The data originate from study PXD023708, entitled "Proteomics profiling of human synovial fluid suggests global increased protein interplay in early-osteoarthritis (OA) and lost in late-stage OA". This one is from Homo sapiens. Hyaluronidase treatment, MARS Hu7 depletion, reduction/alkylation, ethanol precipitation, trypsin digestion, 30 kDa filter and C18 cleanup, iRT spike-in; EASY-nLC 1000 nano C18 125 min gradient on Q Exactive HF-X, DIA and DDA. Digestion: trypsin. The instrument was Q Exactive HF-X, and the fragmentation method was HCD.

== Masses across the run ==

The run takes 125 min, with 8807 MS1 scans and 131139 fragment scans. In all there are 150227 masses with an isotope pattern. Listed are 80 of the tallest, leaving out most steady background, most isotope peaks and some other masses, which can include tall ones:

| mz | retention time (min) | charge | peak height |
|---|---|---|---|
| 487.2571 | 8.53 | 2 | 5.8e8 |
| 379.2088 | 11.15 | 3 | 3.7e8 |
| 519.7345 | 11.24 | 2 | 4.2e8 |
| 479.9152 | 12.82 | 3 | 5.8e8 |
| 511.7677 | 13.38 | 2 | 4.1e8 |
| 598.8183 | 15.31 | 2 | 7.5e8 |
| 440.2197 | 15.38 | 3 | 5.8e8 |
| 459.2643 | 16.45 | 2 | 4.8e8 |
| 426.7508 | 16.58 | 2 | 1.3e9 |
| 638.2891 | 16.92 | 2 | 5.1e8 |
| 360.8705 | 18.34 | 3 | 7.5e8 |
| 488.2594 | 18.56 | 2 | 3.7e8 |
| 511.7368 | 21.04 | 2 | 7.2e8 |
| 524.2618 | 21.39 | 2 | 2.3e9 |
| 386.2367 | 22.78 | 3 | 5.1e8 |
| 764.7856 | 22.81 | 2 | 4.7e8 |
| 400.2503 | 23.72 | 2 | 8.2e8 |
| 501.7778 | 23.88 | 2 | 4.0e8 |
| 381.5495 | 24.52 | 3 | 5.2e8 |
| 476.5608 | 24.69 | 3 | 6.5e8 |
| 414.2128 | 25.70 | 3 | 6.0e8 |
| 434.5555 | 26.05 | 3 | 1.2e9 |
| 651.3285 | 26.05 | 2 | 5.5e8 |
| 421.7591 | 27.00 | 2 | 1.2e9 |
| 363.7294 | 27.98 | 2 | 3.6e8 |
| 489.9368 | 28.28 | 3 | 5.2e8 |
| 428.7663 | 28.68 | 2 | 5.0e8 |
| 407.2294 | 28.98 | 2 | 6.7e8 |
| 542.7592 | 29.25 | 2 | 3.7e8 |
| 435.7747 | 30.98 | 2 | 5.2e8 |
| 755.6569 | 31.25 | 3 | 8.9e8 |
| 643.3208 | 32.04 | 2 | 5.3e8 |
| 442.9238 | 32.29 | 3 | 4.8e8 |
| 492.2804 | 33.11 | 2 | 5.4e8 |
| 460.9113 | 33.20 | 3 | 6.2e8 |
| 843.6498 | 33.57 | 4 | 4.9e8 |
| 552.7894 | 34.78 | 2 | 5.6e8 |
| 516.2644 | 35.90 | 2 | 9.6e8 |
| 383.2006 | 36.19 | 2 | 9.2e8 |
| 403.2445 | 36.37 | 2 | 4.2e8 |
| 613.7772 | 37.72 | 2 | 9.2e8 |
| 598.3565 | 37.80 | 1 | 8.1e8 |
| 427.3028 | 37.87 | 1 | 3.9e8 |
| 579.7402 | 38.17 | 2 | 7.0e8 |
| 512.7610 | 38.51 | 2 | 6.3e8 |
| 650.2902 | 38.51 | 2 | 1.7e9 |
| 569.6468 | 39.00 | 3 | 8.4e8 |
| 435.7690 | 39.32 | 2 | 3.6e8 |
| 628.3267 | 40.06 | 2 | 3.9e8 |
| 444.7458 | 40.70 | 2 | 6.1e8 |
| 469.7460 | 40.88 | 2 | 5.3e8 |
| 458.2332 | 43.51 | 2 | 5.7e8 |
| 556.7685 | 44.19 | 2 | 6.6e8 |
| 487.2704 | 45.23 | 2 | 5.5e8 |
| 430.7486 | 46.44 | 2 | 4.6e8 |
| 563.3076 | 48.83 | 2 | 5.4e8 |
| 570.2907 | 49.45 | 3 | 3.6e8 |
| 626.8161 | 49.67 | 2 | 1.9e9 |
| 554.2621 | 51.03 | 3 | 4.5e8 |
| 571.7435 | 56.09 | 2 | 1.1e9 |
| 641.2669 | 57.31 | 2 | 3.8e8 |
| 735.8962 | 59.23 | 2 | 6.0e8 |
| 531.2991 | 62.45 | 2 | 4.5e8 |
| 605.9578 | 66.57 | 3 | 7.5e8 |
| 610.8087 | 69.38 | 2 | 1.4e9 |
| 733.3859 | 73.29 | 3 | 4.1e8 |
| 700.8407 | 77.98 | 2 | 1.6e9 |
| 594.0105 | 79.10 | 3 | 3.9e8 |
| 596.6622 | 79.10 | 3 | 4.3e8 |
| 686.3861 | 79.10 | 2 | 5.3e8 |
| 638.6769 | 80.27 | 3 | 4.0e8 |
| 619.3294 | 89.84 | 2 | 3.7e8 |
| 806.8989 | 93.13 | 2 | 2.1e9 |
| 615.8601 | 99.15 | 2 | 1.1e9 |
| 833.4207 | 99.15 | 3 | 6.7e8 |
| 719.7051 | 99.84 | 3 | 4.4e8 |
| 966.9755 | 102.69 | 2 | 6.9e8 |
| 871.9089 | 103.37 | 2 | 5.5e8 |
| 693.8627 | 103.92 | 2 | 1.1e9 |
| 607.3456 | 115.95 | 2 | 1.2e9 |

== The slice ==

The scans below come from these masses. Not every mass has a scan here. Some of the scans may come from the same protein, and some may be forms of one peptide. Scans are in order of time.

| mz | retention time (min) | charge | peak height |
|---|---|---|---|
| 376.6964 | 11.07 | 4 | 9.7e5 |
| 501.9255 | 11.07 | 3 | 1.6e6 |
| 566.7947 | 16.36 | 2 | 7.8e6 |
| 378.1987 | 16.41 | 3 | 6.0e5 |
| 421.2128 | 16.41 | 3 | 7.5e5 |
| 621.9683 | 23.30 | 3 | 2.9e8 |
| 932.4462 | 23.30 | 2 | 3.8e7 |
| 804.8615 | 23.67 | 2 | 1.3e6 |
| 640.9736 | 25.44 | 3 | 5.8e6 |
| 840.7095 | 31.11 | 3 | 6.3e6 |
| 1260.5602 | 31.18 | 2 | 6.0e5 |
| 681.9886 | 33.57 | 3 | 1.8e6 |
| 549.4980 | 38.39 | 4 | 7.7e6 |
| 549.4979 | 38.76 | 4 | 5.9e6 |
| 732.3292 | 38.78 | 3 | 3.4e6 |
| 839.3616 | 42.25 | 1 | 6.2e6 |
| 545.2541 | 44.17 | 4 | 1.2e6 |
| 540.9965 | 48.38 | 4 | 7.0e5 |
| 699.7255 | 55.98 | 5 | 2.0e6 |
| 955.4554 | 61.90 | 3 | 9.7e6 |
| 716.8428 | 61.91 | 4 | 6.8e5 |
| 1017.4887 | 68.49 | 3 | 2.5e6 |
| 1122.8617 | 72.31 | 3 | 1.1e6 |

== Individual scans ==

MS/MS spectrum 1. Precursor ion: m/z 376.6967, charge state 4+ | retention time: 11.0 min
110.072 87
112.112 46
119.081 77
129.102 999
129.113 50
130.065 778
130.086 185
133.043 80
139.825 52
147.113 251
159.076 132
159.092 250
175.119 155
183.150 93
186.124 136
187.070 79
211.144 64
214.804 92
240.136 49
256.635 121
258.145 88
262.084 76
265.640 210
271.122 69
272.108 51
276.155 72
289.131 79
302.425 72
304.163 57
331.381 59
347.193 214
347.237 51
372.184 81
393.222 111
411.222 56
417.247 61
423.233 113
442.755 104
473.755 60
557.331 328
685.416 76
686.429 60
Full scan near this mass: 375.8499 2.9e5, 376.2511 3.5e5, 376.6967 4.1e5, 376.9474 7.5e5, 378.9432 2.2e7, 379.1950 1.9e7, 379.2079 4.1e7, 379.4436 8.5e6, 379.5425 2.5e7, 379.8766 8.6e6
Annotation:
mz,ion
147.113,y1 +K
276.155,y2 +E
347.193,y3 +A
557.331,y5 +PI
685.416,y6 +K
423.233,y7(2+) +C[Carbamidomethyl]
473.755,y8(2+) +T
186.124,b2 +GK
372.184,b4 +GE
129.102,y1-H2O
130.086,y1-NH3
258.145,y2-H2O
271.122,b5-NH3(2+)
411.222,internal-PIAE
133.043,immonium C(cam)
159.092,immonium W
Peptide call: GKGEWTC[Carbamidomethyl]KPIAEK - near certain, 99%
Protein: Fibronectin (FN1, P02751)

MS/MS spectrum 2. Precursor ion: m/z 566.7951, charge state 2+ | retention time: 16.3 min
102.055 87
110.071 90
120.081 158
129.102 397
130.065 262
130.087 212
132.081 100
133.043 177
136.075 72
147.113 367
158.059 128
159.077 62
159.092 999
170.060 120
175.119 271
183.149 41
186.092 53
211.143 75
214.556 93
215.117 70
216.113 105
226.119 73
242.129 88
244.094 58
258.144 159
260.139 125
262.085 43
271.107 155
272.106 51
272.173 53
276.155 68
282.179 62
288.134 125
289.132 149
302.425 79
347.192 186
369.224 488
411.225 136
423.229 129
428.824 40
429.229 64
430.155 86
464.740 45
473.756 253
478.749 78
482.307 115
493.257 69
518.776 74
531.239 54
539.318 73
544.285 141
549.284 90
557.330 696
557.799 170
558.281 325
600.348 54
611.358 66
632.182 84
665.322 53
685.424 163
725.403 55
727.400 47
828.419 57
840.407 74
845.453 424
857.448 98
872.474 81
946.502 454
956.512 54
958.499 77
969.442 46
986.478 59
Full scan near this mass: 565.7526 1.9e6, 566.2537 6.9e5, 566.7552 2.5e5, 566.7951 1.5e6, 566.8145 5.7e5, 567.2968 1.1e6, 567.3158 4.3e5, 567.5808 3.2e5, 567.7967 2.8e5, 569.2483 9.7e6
Against scan 1, the neutral mass is about 371.18 Da lighter. Recurring here: that scan's y1, y2, y3, y5, y6, y7(2+) and y8(2+).
Annotation:
mz,ion
147.113,y1 +K
276.155,y2 +E
347.192,y3 +A
557.330,y5 +PI
685.424,y6 +K
845.453,y7 +C[Carbamidomethyl]
423.229,y7(2+)
946.502,y8 +T
473.756,y8(2+)
288.134,b2 +WT
986.478,b8
129.102,y1-H2O
130.087,y1-NH3
258.144,y2-H2O
539.318,y5-H2O
430.155,b3-H2O
840.407,b7-NH3
969.442,b8-NH3
260.139,a2
558.281,parent-NH3(2+)
183.149,internal-PI-CO
211.143,internal-PI
262.085,internal-TC[Carbamidomethyl]
282.179,internal-PIA
289.132,internal-C[Carbamidomethyl]K
411.225,internal-PIAE
102.055,immonium E
133.043,immonium C(cam)
159.092,immonium W
Peptide call: WTC[Carbamidomethyl]KPIAEK - near certain, 99%
Protein: Fibronectin (FN1, P02751)

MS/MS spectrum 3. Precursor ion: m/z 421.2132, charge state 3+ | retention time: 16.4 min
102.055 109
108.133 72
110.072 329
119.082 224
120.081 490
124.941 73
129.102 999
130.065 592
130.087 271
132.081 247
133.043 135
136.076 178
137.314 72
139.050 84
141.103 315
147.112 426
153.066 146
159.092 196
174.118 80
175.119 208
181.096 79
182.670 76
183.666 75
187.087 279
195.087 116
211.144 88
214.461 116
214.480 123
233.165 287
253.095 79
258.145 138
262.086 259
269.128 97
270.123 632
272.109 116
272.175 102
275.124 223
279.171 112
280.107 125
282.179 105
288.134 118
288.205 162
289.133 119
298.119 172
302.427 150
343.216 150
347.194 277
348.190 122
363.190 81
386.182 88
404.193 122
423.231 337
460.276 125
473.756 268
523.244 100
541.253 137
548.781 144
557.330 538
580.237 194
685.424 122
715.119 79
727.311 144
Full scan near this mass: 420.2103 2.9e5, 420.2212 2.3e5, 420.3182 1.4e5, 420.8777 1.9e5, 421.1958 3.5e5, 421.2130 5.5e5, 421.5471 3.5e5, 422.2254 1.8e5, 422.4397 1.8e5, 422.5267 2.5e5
Relative to scan 2, the neutral mass is about 129.04 Da heavier. Shared peaks include that scan's y1, y3, y5, y6, y7(2+) and y8(2+).
Annotation:
mz,ion
147.112,y1 +K
347.194,y3 +AE
460.276,y4 +I
557.330,y5 +P
279.171,y5(2+)
685.424,y6 +K
343.216,y6(2+)
423.231,y7(2+) +C[Carbamidomethyl]
473.756,y8(2+) +T
129.102,y1-H2O
130.087,y1-NH3
258.145,y2-H2O
298.119,b2-H2O
102.055,a1
288.134,a2
282.179,internal-PIA
386.182,internal-C[Carbamidomethyl]KP
133.043,immonium C(cam)
159.092,immonium W
Peptide call: EWTC[Carbamidomethyl]KPIAEK - near certain, 99%
Protein: Fibronectin (FN1, P02751)

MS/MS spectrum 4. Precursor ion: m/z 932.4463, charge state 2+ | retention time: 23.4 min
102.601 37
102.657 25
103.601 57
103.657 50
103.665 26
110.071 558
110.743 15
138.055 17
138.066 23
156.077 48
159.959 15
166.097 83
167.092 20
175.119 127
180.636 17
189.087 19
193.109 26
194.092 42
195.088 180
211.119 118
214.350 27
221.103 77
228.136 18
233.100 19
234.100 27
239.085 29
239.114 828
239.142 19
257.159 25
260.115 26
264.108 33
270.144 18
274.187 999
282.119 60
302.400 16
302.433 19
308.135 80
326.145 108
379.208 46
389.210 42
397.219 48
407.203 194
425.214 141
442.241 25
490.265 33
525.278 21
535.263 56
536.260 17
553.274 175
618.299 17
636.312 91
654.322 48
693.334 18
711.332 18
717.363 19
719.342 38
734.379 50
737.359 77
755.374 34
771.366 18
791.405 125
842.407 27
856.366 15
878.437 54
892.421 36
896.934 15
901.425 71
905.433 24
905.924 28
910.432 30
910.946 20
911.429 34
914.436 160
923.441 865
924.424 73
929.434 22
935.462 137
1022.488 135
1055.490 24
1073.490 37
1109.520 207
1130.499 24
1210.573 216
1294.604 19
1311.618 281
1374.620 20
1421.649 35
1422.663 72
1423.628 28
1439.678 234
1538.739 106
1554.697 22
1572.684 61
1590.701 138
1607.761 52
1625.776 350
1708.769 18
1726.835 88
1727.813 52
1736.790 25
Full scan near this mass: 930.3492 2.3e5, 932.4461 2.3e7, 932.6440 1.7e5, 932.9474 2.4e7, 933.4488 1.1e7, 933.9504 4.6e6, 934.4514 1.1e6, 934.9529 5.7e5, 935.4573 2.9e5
Annotation:
mz,ion
175.119,y1 +R
274.187,y2 +V
389.210,y3 +D
490.265,y4 +T
734.379,y6 +PF
791.405,y7 +G
878.437,y8 +S
935.462,y9 +G
1022.488,y10 +S
1109.520,y11 +S
1210.573,y12 +T
1311.618,y13 +T
1439.678,y14 +Q
1538.739,y15 +V
1625.776,y16 +S
1726.835,y17 +T
239.114,b2 +HT
326.145,b3 +S
425.214,b4 +V
553.274,b5 +Q
654.322,b6 +T
755.374,b7 +T
842.407,b8 +S
929.434,b9 +S
1073.490,b11 +GS
1130.499,b12 +G
1374.620,b14 +PF
1590.701,b16 +TD
257.159,y2-NH3
717.363,y6-NH3
1294.604,y13-NH3
1421.649,y14-H2O
1422.663,y14-NH3
711.332,y14-H2O(2+)
1607.761,y16-H2O
221.103,b2-H2O
308.135,b3-H2O
407.203,b4-H2O
535.263,b5-H2O
636.312,b6-H2O
737.359,b7-H2O
911.429,b9-H2O
1572.684,b16-H2O
211.119,a2
397.219,a4
525.278,a5
923.441,parent-H2O(2+)
189.087,internal-TS
228.136,internal-VQ
110.071,immonium H
Peptide call: HTSVQTTSSGSGPFTDVR - near certain, 99%
Protein: Fibronectin (FN1, P02751)

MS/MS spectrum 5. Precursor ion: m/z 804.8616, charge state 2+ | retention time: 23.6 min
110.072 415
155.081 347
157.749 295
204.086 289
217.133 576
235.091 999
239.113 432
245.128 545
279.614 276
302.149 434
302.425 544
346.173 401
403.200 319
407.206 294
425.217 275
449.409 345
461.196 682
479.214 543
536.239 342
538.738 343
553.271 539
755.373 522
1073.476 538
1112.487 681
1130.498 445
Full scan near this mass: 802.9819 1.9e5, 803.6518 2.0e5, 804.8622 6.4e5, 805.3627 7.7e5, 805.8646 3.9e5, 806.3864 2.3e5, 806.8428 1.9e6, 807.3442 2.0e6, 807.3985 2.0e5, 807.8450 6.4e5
Against scan 4, the neutral mass is about 255.17 Da lighter. Shared peaks include scan 4's b2, b4, b5, b7, b11 and b12. Moved by the same mass: scan 4's y4 to 235.091 (y2 here), y6 to 479.214 (y4 here), y7 to 536.239 (y5 here).
Annotation:
mz,ion
235.091,y2 +TD
479.214,y4 +PF
536.239,y5 +G
239.113,b2 +HT
425.217,b4 +SV
553.271,b5 +Q
755.373,b7 +TT
1073.476,b11
1130.498,b12 +G
461.196,y4-H2O
407.206,b4-H2O
1112.487,b12-H2O
155.081,internal-GP
217.133,internal-PF-CO
245.128,internal-PF
302.149,internal-GPF
346.173,internal-PFT
403.200,internal-GPFT
110.072,immonium H
Peptide call: HTSVQTTSSGSGPFTD - very likely, 90%
Protein: Fibronectin (FN1, P02751)

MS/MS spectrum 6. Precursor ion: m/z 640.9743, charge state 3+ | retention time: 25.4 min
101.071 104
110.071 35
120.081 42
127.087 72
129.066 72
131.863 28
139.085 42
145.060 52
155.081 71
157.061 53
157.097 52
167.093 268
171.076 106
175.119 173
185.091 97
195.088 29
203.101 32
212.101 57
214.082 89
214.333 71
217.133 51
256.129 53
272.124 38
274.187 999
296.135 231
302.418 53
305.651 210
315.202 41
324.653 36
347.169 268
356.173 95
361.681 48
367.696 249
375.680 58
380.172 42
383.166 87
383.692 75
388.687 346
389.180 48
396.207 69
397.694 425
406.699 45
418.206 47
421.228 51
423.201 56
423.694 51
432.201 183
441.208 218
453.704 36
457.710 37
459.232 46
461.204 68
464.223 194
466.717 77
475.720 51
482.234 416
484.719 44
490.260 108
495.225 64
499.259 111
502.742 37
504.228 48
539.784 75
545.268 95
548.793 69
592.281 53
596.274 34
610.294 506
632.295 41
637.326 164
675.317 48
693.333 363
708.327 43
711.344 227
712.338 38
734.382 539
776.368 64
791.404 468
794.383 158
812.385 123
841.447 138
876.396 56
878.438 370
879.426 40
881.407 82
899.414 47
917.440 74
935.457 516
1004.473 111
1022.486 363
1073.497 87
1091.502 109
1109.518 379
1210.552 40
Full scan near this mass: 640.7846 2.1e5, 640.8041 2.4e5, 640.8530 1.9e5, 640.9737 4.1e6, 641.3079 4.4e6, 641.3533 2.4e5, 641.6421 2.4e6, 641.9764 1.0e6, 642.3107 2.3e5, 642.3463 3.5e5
Relative to scan 4, this peptide measures about 57.02 Da heavier. The peaks in common include that scan's y4, y6, y7, y8, y9, y10, y11 and y12. Moved by the same mass: scan 4's b2 to 296.135, b3 to 383.166, b4 to 482.234, b5 to 610.294, b6 to 711.344.
Annotation:
mz,ion
175.119,y1 +R
274.187,y2 +V
490.260,y4 +TD
637.326,y5 +F
734.382,y6 +P
367.696,y6(2+)
791.404,y7 +G
396.207,y7(2+)
878.438,y8 +S
935.457,y9 +G
1022.486,y10 +S
1109.518,y11 +S
1210.552,y12 +T
296.135,b2 +H[Carbamidomethyl]T
383.166,b3 +S
482.234,b4 +V
610.294,b5 +Q
305.651,b5(2+)
711.344,b6 +T
356.173,b6(2+)
812.385,b7 +T
406.699,b7(2+)
899.414,b8 +S
917.440,y9-H2O
459.232,y9-H2O(2+)
1004.473,y10-H2O
502.742,y10-H2O(2+)
1091.502,y11-H2O
464.223,b4-H2O
592.281,b5-H2O
693.333,b6-H2O
347.169,b6-H2O(2+)
794.383,b7-H2O
397.694,b7-H2O(2+)
881.407,b8-H2O
441.208,b8-H2O(2+)
484.719,b9-H2O(2+)
167.093,a1
127.087,internal-GP-CO
145.060,internal-SG
155.081,internal-GP
185.091,internal-TT-H2O
203.101,internal-TT
389.180,internal-SGPF
461.204,internal-PFTD
101.071,immonium Q
110.071,immonium H
120.081,immonium F
Peptide call: H[Carbamidomethyl]TSVQTTSSGSGPFTDVR - likely, 65% or [Carbamidomethyl]-HTSVQTTSSGSGPFTDVR - long shot, 25%
Too few site-determining ions to place the modification firmly.
Protein: Fibronectin (FN1, P02751)

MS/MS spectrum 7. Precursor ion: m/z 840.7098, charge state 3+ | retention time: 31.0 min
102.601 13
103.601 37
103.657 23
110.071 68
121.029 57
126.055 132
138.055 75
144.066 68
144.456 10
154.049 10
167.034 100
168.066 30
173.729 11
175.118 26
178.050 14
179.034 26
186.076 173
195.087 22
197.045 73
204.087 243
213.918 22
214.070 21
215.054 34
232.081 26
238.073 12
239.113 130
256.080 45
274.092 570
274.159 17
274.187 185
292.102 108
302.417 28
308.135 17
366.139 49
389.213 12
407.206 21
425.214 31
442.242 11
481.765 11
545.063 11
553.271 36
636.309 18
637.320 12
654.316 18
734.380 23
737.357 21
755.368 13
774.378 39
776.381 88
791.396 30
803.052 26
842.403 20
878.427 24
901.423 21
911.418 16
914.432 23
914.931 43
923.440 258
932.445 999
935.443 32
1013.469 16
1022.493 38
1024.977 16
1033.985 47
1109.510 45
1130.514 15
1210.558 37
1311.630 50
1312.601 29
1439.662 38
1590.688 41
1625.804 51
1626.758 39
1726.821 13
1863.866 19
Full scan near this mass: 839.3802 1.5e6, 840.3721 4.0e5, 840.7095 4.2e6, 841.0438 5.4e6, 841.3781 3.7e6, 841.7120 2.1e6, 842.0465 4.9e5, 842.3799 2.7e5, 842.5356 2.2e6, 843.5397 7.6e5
Annotation:
mz,ion
175.118,y1 +R
274.187,y2 +V
389.213,y3 +D
637.320,y5 +FT
734.380,y6 +P
791.396,y7 +G
878.427,y8 +S
935.443,y9 +G
1022.493,y10 +S
1109.510,y11 +S
1210.558,y12 +T
1311.630,y13 +T
1439.662,y14 +Q
1625.804,y16 +SV
1726.821,y17 +T
239.113,b2 +HT
425.214,b4 +SV
553.271,b5 +Q
654.316,b6 +T
755.368,b7 +T
842.403,b8 +S
1130.514,b12
1590.688,b16
774.378,y7-NH3
308.135,b3-H2O
407.206,b4-H2O
636.309,b6-H2O
737.357,b7-H2O
911.418,b9-H2O
138.055,HexNAc fragment
144.066,HexNAc fragment
168.066,HexNAc-2H2O
186.076,HexNAc-H2O
204.087,HexNAc
274.092,NeuAc-H2O
292.102,NeuAc
366.139,HexHexNAc
932.445,Y0(2+)
1033.985,Y1(2+)
1863.866,Y0
110.071,immonium H
Peptide call: HTSVQTTSSGSGPFTDVR + O-linked sugar of composition HexNAc1Hex1NeuAc1 (+656.228 Da) (site open) - very likely, 90%
Protein: Fibronectin (FN1, P02751)

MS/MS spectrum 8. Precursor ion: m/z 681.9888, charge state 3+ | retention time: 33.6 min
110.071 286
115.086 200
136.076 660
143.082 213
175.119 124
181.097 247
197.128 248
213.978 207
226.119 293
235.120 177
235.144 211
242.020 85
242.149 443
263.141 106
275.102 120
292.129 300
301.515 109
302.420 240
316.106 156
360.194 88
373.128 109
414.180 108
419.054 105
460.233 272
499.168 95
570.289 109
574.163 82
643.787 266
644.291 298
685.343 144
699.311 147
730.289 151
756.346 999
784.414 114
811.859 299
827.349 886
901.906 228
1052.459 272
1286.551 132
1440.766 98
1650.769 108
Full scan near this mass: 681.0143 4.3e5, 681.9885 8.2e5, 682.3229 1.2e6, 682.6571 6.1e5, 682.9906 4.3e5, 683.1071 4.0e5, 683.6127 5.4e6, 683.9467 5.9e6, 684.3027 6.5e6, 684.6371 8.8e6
Annotation:
mz,ion
316.106,y2 +HC[Carbamidomethyl]
373.128,y3 +G
730.289,y6 +PPY
827.349,y7 +P
414.180,y7(2+)
1052.459,y9 +PQ
643.787,y11(2+) +PH
756.346,y13(2+) +PQ
901.906,y15(2+) +YQ
143.082,b2 +AA
242.149,b3 +V
699.311,y12-NH3(2+)
811.859,y14-NH3(2+)
115.086,a2
226.119,internal-QP
235.120,internal-PH
292.129,internal-YQ
685.343,internal-PQPHPQ
110.071,immonium H
136.076,immonium Y
644.291,y11(2+) iso1
Peptide call: AAVYQPQPHPQPPPYGHC[Carbamidomethyl] - near certain, 99%
Protein: Fibronectin (FN1, P02751)

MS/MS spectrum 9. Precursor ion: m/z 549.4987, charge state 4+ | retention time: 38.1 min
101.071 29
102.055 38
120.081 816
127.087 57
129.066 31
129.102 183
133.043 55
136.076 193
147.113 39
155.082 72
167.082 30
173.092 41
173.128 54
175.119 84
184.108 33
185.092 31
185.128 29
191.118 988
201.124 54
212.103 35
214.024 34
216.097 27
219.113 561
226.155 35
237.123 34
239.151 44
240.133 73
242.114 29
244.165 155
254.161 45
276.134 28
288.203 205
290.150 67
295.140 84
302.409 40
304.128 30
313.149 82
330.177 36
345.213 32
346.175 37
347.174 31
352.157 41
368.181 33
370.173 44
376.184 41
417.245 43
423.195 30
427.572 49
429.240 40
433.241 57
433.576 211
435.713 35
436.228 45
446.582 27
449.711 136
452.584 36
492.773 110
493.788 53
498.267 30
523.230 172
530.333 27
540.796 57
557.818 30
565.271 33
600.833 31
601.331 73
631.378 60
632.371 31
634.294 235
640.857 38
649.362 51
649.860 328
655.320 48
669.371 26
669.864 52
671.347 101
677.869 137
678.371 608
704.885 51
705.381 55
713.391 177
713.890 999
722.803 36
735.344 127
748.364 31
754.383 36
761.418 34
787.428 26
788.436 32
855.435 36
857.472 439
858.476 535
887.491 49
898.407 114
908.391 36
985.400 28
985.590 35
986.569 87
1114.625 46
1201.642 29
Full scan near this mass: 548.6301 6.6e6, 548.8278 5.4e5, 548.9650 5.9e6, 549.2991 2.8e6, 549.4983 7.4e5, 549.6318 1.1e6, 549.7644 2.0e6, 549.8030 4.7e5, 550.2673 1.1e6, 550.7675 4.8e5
Annotation:
mz,ion
147.113,y1 +K
376.184,y4 +GN[Deamidated]G
748.364,y7 +VC[Carbamidomethyl]L
908.391,y8 +C[Carbamidomethyl]
254.161,b2 +RP
735.344,b7
368.181,b7(2+)
898.407,b8 +Y
449.711,b8(2+)
523.230,b9(2+) +M[Oxidation]
129.102,y1-H2O
102.055,immonium E
133.043,immonium C(cam)
136.076,immonium Y
Peptide call: RPHETGGYM[Oxidation]LEC[Carbamidomethyl]VC[Carbamidomethyl]LGN[Deamidated]GK - toss-up, 40%
Protein: Fibronectin (FN1, P02751), if the peptide is right

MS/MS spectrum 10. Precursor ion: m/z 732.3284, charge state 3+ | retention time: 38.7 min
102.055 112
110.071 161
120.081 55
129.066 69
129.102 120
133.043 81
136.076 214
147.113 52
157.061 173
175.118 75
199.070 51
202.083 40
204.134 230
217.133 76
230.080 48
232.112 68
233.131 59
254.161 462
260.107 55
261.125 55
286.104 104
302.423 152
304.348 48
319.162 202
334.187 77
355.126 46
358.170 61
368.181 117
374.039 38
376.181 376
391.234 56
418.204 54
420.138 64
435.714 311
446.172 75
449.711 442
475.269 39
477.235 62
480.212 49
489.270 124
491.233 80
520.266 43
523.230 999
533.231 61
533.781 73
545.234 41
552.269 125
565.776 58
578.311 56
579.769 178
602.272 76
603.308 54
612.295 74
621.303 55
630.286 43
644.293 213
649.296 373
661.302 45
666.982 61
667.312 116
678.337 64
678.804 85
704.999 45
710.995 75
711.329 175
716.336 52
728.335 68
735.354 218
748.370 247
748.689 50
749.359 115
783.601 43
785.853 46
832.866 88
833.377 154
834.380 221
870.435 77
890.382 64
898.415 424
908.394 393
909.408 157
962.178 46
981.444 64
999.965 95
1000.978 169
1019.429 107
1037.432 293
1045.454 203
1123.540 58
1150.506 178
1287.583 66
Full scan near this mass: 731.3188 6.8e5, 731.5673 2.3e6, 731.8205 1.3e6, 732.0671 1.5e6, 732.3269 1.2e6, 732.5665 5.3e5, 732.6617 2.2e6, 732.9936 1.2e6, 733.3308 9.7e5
Annotation:
mz,ion
147.113,y1 +K
204.134,y2 +G
319.162,y3 +N[Deamidated]
376.181,y4 +G
489.270,y5 +L
649.296,y6 +C[Carbamidomethyl]
748.370,y7 +V
908.394,y8 +C[Carbamidomethyl]
1037.432,y9 +E
1150.506,y10 +L
254.161,b2 +RP
520.266,b4 +HE
621.303,b5 +T
678.337,b6 +G
735.354,b7 +G
368.181,b7(2+)
898.415,b8 +Y
449.711,b8(2+)
1045.454,b9 +M[Oxidation]
523.230,b9(2+)
579.769,b10(2+) +L
1287.583,b11 +E
644.293,b11(2+)
129.102,y1-H2O
358.170,y4-H2O
1019.429,y9-H2O
603.308,b5-H2O
661.302,b6-NH3
710.995,parent-CH4SO(3+)
232.112,internal-C[Carbamidomethyl]V-CO
233.131,internal-M[Oxidation]L-CO
260.107,internal-C[Carbamidomethyl]V
261.125,internal-M[Oxidation]L
420.138,internal-C[Carbamidomethyl]VC[Carbamidomethyl]
446.172,internal-C[Carbamidomethyl]LGN[Deamidated]
102.055,immonium E
110.071,immonium H
133.043,immonium C(cam)
136.076,immonium Y
711.329,parent-CH4SO(3+) iso1
Peptide call: RPHETGGYM[Oxidation]LEC[Carbamidomethyl]VC[Carbamidomethyl]LGN[Deamidated]GK - near certain, 98%
Protein: Fibronectin (FN1, P02751)

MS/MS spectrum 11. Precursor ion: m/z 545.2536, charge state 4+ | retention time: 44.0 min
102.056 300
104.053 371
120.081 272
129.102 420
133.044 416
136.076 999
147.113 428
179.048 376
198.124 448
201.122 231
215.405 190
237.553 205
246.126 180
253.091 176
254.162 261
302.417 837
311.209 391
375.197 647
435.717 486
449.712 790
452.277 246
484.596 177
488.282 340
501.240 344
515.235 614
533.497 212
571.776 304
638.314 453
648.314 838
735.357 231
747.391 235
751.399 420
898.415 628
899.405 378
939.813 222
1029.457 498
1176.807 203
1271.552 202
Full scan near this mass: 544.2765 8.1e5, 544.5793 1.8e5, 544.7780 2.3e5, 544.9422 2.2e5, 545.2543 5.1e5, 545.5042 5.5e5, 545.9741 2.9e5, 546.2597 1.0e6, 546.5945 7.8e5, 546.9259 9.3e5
Relative to scan 10, the neutral mass is about 16.98 Da lighter. Shared peaks include scan 10's b2, b7, b8, b8(2+) and y1.
Annotation:
mz,ion
147.113,y1 +K
375.197,y4 +GNG
488.282,y5 +L
648.314,y6 +C[Carbamidomethyl]
747.391,y7 +V
254.162,b2 +RP
735.357,b7
898.415,b8 +Y
449.712,b8(2+)
1029.457,b9 +M
515.235,b9(2+)
571.776,b10(2+) +L
129.102,y1-H2O
102.056,immonium E
104.053,immonium M
133.044,immonium C(cam)
136.076,immonium Y
Peptide call: RPHETGGYMLEC[Carbamidomethyl]VC[Carbamidomethyl]LGNGK - near certain, 99%
Protein: Fibronectin (FN1, P02751)

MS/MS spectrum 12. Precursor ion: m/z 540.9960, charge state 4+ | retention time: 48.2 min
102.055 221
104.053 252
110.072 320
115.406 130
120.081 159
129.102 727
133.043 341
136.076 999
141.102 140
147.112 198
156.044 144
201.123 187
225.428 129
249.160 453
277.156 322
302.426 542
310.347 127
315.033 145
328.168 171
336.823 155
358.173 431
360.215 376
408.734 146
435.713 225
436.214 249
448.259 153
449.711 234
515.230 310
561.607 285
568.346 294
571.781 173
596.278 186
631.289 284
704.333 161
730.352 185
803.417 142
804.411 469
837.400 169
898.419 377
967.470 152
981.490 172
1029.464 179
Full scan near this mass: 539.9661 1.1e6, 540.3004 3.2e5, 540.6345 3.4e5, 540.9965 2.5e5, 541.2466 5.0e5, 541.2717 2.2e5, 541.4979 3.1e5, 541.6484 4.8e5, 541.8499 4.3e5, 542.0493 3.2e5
Annotation:
mz,ion
147.112,y1 +K
358.173,y4 +GN[Ammonia-loss]G
631.289,y6 +C[Carbamidomethyl]L
730.352,y7 +V
898.419,b8
449.711,b8(2+)
1029.464,b9 +M
515.230,b9(2+)
571.781,b10(2+) +L
129.102,y1-H2O
102.055,immonium E
104.053,immonium M
110.072,immonium H
133.043,immonium C(cam)
136.076,immonium Y
Peptide call: RPHETGGYMLEC[Carbamidomethyl]VC[Carbamidomethyl]LGN[Ammonia-loss]GK - toss-up, 40%
Protein: Fibronectin (FN1, P02751), if the peptide is right

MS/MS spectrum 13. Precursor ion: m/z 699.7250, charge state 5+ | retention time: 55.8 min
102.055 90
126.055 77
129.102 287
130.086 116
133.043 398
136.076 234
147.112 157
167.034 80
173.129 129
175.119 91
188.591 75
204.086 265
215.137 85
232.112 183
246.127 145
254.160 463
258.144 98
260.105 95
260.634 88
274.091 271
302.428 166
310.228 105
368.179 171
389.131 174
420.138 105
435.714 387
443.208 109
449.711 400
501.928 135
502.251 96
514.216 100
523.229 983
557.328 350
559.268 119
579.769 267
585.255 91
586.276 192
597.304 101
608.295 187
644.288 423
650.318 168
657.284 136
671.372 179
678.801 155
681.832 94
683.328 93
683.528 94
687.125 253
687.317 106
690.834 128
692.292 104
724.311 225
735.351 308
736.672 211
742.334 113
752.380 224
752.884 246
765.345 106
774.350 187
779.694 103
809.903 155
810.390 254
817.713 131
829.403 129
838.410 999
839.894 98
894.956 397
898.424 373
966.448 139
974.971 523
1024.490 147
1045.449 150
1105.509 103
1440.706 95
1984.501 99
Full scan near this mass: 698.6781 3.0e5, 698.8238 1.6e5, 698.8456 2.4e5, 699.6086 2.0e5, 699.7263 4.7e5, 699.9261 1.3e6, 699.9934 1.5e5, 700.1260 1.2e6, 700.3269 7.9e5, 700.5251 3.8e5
Relative to scan 10, the neutral mass is about 1299.63 Da heavier. Recurring here: that scan's b7(2+), b8, b8(2+), b9, b9(2+), b10(2+), b11(2+) and y1.
Annotation:
mz,ion
147.112,y1 +K
557.328,y5
752.380,y13(2+)
501.928,y13(3+)
809.903,y14(2+) +N[Deamidated]
838.410,y15(2+) +G
559.268,y15(3+)
894.956,y16(2+) +L
974.971,y17(2+) +C[Carbamidomethyl]
650.318,y17(3+)
1024.490,y18(2+) +V
683.328,y18(3+)
736.672,y19(3+) +C[Carbamidomethyl]
779.694,y20(3+) +E
254.160,b2 +RP
260.634,b4(2+) +HE
735.351,b7 +TGG
368.179,b7(2+)
898.424,b8 +Y
449.711,b8(2+)
1045.449,b9 +M[Oxidation]
523.229,b9(2+)
579.769,b10(2+) +L
644.288,b11(2+) +E
724.311,b12(2+) +C[Carbamidomethyl]
129.102,y1-H2O
130.086,y1-NH3
258.144,y2-H2O
829.403,y15-H2O(2+)
966.448,y17-NH3(2+)
502.251,b4-H2O
514.216,b9-H2O(2+)
232.112,internal-C[Carbamidomethyl]V-CO
260.105,internal-C[Carbamidomethyl]V
420.138,internal-C[Carbamidomethyl]VC[Carbamidomethyl]
102.055,immonium E
133.043,immonium C(cam)
136.076,immonium Y
752.884,y13(2+) iso1
Peptide call: RPHETGGYM[Oxidation]LEC[Carbamidomethyl]VC[Carbamidomethyl]LGN[Deamidated]GKGEWTC[Carbamidomethyl]KPIAEK - very likely, 95%
Protein: Fibronectin (FN1, P02751)

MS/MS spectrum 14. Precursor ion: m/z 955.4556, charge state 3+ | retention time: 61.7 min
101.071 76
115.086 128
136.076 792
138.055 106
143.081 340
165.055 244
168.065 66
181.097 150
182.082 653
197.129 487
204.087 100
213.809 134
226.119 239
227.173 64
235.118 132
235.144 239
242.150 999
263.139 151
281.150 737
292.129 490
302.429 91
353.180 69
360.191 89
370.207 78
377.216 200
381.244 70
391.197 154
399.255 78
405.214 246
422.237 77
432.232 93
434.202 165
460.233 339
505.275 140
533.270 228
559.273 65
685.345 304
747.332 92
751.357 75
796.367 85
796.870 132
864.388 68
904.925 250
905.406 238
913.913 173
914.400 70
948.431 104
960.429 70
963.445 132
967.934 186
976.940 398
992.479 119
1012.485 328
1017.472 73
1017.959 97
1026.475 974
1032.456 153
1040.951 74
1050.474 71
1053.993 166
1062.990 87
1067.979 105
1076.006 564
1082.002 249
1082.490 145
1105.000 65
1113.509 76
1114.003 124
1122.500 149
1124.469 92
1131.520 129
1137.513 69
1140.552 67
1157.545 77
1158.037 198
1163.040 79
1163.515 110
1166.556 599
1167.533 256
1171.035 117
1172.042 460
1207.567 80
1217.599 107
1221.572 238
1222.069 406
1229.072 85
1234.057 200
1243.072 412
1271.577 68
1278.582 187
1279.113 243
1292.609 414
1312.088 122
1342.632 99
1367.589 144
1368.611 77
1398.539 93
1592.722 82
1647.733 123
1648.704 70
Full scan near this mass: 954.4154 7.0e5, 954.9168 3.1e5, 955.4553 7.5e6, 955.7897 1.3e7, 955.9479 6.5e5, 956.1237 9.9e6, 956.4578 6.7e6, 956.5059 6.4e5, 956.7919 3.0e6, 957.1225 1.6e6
Compared with scan 8, the neutral mass is about 820.40 Da heavier. The peaks in common include that scan's b2 and b3. Moved by the same mass, divided by the ion's charge: that scan's y7 to 1647.733 (y15 here), y11(2+) to 1053.993 (y19(2+) here), y13(2+) to 1166.556 (y21(2+) here), y15(2+) to 1312.088 (y23(2+) here).
Annotation:
mz,ion
182.082,y1 +Y
281.150,y2 +V
1647.733,y15
1053.993,y19(2+)
1166.556,y21(2+) +PQ
1312.088,y23(2+) +YQ
143.081,b2 +AA
242.150,b3 +V
405.214,b4 +Y
533.270,b5 +Q
992.479,b9
1217.599,b11 +PQ
1062.990,b19(2+)
1113.509,b20(2+) +T
1171.035,b21(2+) +D
1243.072,b23(2+) +SG
1292.609,b24(2+) +V
263.139,y2-H2O
1157.545,y21-H2O(2+)
1158.037,y21-NH3(2+)
1221.572,y22-H2O(2+)
1222.069,y22-NH3(2+)
1105.000,b20-NH3(2+)
1234.057,b23-H2O(2+)
115.086,a2
377.216,a4
505.275,a5
391.197,internal-VYQ
460.233,internal-PQPH
685.345,internal-PQPHPQ
101.071,immonium Q
136.076,immonium Y
1114.003,b20(2+) iso1
Peptide call: AAVYQPQPHPQPPPYGHC[Carbamidomethyl]VTDSGVVY - near certain, 99%
Protein: Fibronectin (FN1, P02751)

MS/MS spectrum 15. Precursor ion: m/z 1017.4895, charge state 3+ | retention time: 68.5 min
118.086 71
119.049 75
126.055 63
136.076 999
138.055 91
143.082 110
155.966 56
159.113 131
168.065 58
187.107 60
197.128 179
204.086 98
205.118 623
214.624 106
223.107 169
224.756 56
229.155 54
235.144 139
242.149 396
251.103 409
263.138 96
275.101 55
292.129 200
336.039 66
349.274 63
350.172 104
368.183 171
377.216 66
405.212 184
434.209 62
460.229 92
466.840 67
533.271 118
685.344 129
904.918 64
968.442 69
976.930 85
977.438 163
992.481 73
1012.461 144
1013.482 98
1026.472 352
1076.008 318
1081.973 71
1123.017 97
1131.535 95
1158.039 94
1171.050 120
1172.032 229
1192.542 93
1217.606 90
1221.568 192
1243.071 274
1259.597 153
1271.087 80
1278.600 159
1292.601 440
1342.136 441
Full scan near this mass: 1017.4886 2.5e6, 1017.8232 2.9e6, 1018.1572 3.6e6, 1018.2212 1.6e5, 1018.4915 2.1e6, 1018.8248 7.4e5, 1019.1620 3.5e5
Compared with scan 14, the neutral mass is about 186.10 Da heavier. Shared peaks include that scan's b3, b4, b5, b9, b11, b21(2+), b23(2+) and b24(2+). Moved by the same mass, divided by the ion's charge: scan 14's y1 to 368.183 (y3 here), y21(2+) to 1259.597 (y23(2+) here).
Annotation:
mz,ion
118.086,y1 +V
205.118,y2 +S
368.183,y3 +Y
1259.597,y23(2+)
143.082,b2 +AA
242.149,b3 +V
405.212,b4 +Y
533.271,b5 +Q
992.481,b9
1217.606,b11 +PQ
1013.482,b18(2+)
1171.050,b21(2+) +VTD
1243.071,b23(2+) +SG
1292.601,b24(2+) +V
1342.136,b25(2+) +V
187.107,y2-H2O
350.172,y3-H2O
377.216,a4
223.107,internal-YS-CO
235.144,internal-VY-CO
251.103,internal-YS
263.138,internal-VY
292.129,internal-YQ
460.229,internal-PQPH
685.344,internal-PQPHPQ
136.076,immonium Y
Peptide call: AAVYQPQPHPQPPPYGHC[Carbamidomethyl]VTDSGVVYSV - very likely, 90%
Protein: Fibronectin (FN1, P02751)

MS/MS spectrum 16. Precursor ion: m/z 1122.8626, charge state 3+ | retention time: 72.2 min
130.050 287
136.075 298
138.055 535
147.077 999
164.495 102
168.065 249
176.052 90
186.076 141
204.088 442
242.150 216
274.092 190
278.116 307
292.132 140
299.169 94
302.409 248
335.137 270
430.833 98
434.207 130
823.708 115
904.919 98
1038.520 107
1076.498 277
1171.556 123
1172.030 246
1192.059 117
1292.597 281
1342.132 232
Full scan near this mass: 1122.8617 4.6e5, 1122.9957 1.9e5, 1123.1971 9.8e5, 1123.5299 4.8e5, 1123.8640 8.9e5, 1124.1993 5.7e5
Compared with scan 15, this peptide measures about 316.12 Da heavier. Recurring here: scan 15's b3, b24(2+) and b25(2+). Moved by the same mass: that scan's y1 to 434.207 (y4 here).
Annotation:
mz,ion
147.077,y1 +Q
278.116,y2 +M
335.137,y3 +G
434.207,y4 +V
242.150,b3 +AAV
1292.597,b24(2+)
1342.132,b25(2+) +V
130.050,y1-NH3
136.075,immonium Y
Peptide call: AAVYQPQPHPQPPPYGHC[Carbamidomethyl]VTDSGVVYSVGMQ - toss-up, 60%
Protein: Fibronectin (FN1, P02751), if the peptide is right

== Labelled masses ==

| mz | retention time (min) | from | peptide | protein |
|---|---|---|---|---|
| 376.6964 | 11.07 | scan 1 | GKGEWTC[Carbamidomethyl]KPIAEK | FN1 |
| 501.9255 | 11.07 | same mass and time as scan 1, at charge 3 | GKGEWTC[Carbamidomethyl]KPIAEK | FN1 |
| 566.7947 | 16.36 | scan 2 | WTC[Carbamidomethyl]KPIAEK | FN1 |
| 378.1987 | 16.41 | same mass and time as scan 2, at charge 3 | WTC[Carbamidomethyl]KPIAEK | FN1 |
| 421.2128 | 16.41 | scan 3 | EWTC[Carbamidomethyl]KPIAEK | FN1 |
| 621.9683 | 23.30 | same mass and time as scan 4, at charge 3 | HTSVQTTSSGSGPFTDVR | FN1 |
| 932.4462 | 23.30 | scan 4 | HTSVQTTSSGSGPFTDVR | FN1 |
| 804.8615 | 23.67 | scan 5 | HTSVQTTSSGSGPFTD | FN1 |
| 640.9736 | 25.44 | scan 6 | H[Carbamidomethyl]TSVQTTSSGSGPFTDVR (site uncertain) | FN1 |
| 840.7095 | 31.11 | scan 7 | HTSVQTTSSGSGPFTDVR with O-linked sugar of composition HexNAc1Hex1NeuAc1 (+656.228 Da) (unlocalised) | FN1 |
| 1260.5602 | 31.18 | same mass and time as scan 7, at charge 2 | HTSVQTTSSGSGPFTDVR with O-linked sugar of composition HexNAc1Hex1NeuAc1 (+656.228 Da) (unlocalised) | FN1 |
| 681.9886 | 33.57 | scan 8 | AAVYQPQPHPQPPPYGHC[Carbamidomethyl] | FN1 |
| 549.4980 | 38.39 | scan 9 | RPHETGGYM[Oxidation]LEC[Carbamidomethyl]VC[Carbamidomethyl]LGN[Deamidated]GK (only a guess) | FN1, if the peptide is right |
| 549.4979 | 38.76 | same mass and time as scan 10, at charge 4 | RPHETGGYM[Oxidation]LEC[Carbamidomethyl]VC[Carbamidomethyl]LGN[Deamidated]GK | FN1 |
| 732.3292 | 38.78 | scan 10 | RPHETGGYM[Oxidation]LEC[Carbamidomethyl]VC[Carbamidomethyl]LGN[Deamidated]GK | FN1 |
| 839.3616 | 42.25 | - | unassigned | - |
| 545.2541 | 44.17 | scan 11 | RPHETGGYMLEC[Carbamidomethyl]VC[Carbamidomethyl]LGNGK | FN1 |
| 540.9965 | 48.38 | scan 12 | RPHETGGYMLEC[Carbamidomethyl]VC[Carbamidomethyl]LGN[Ammonia-loss]GK (only a guess) | FN1, if the peptide is right |
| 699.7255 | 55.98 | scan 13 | RPHETGGYM[Oxidation]LEC[Carbamidomethyl]VC[Carbamidomethyl]LGN[Deamidated]GKGEWTC[Carbamidomethyl]KPIAEK | FN1 |
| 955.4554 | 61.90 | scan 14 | AAVYQPQPHPQPPPYGHC[Carbamidomethyl]VTDSGVVY | FN1 |
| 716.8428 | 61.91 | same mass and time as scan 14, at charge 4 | AAVYQPQPHPQPPPYGHC[Carbamidomethyl]VTDSGVVY | FN1 |
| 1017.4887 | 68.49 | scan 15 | AAVYQPQPHPQPPPYGHC[Carbamidomethyl]VTDSGVVYSV | FN1 |
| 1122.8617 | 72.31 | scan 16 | AAVYQPQPHPQPPPYGHC[Carbamidomethyl]VTDSGVVYSVGMQ (uncertain) | FN1, if the peptide is right |

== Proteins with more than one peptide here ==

- Scans 1, 2, 3, 4, 5, 6, 7, 8, 10, 11, 13, 14 and 15: 10 peptides of Fibronectin (FN1, P02751). These scans cover residues 156-185 and 273-318 of its 2477 residues. Scans 9, 12 and 16 may belong here too.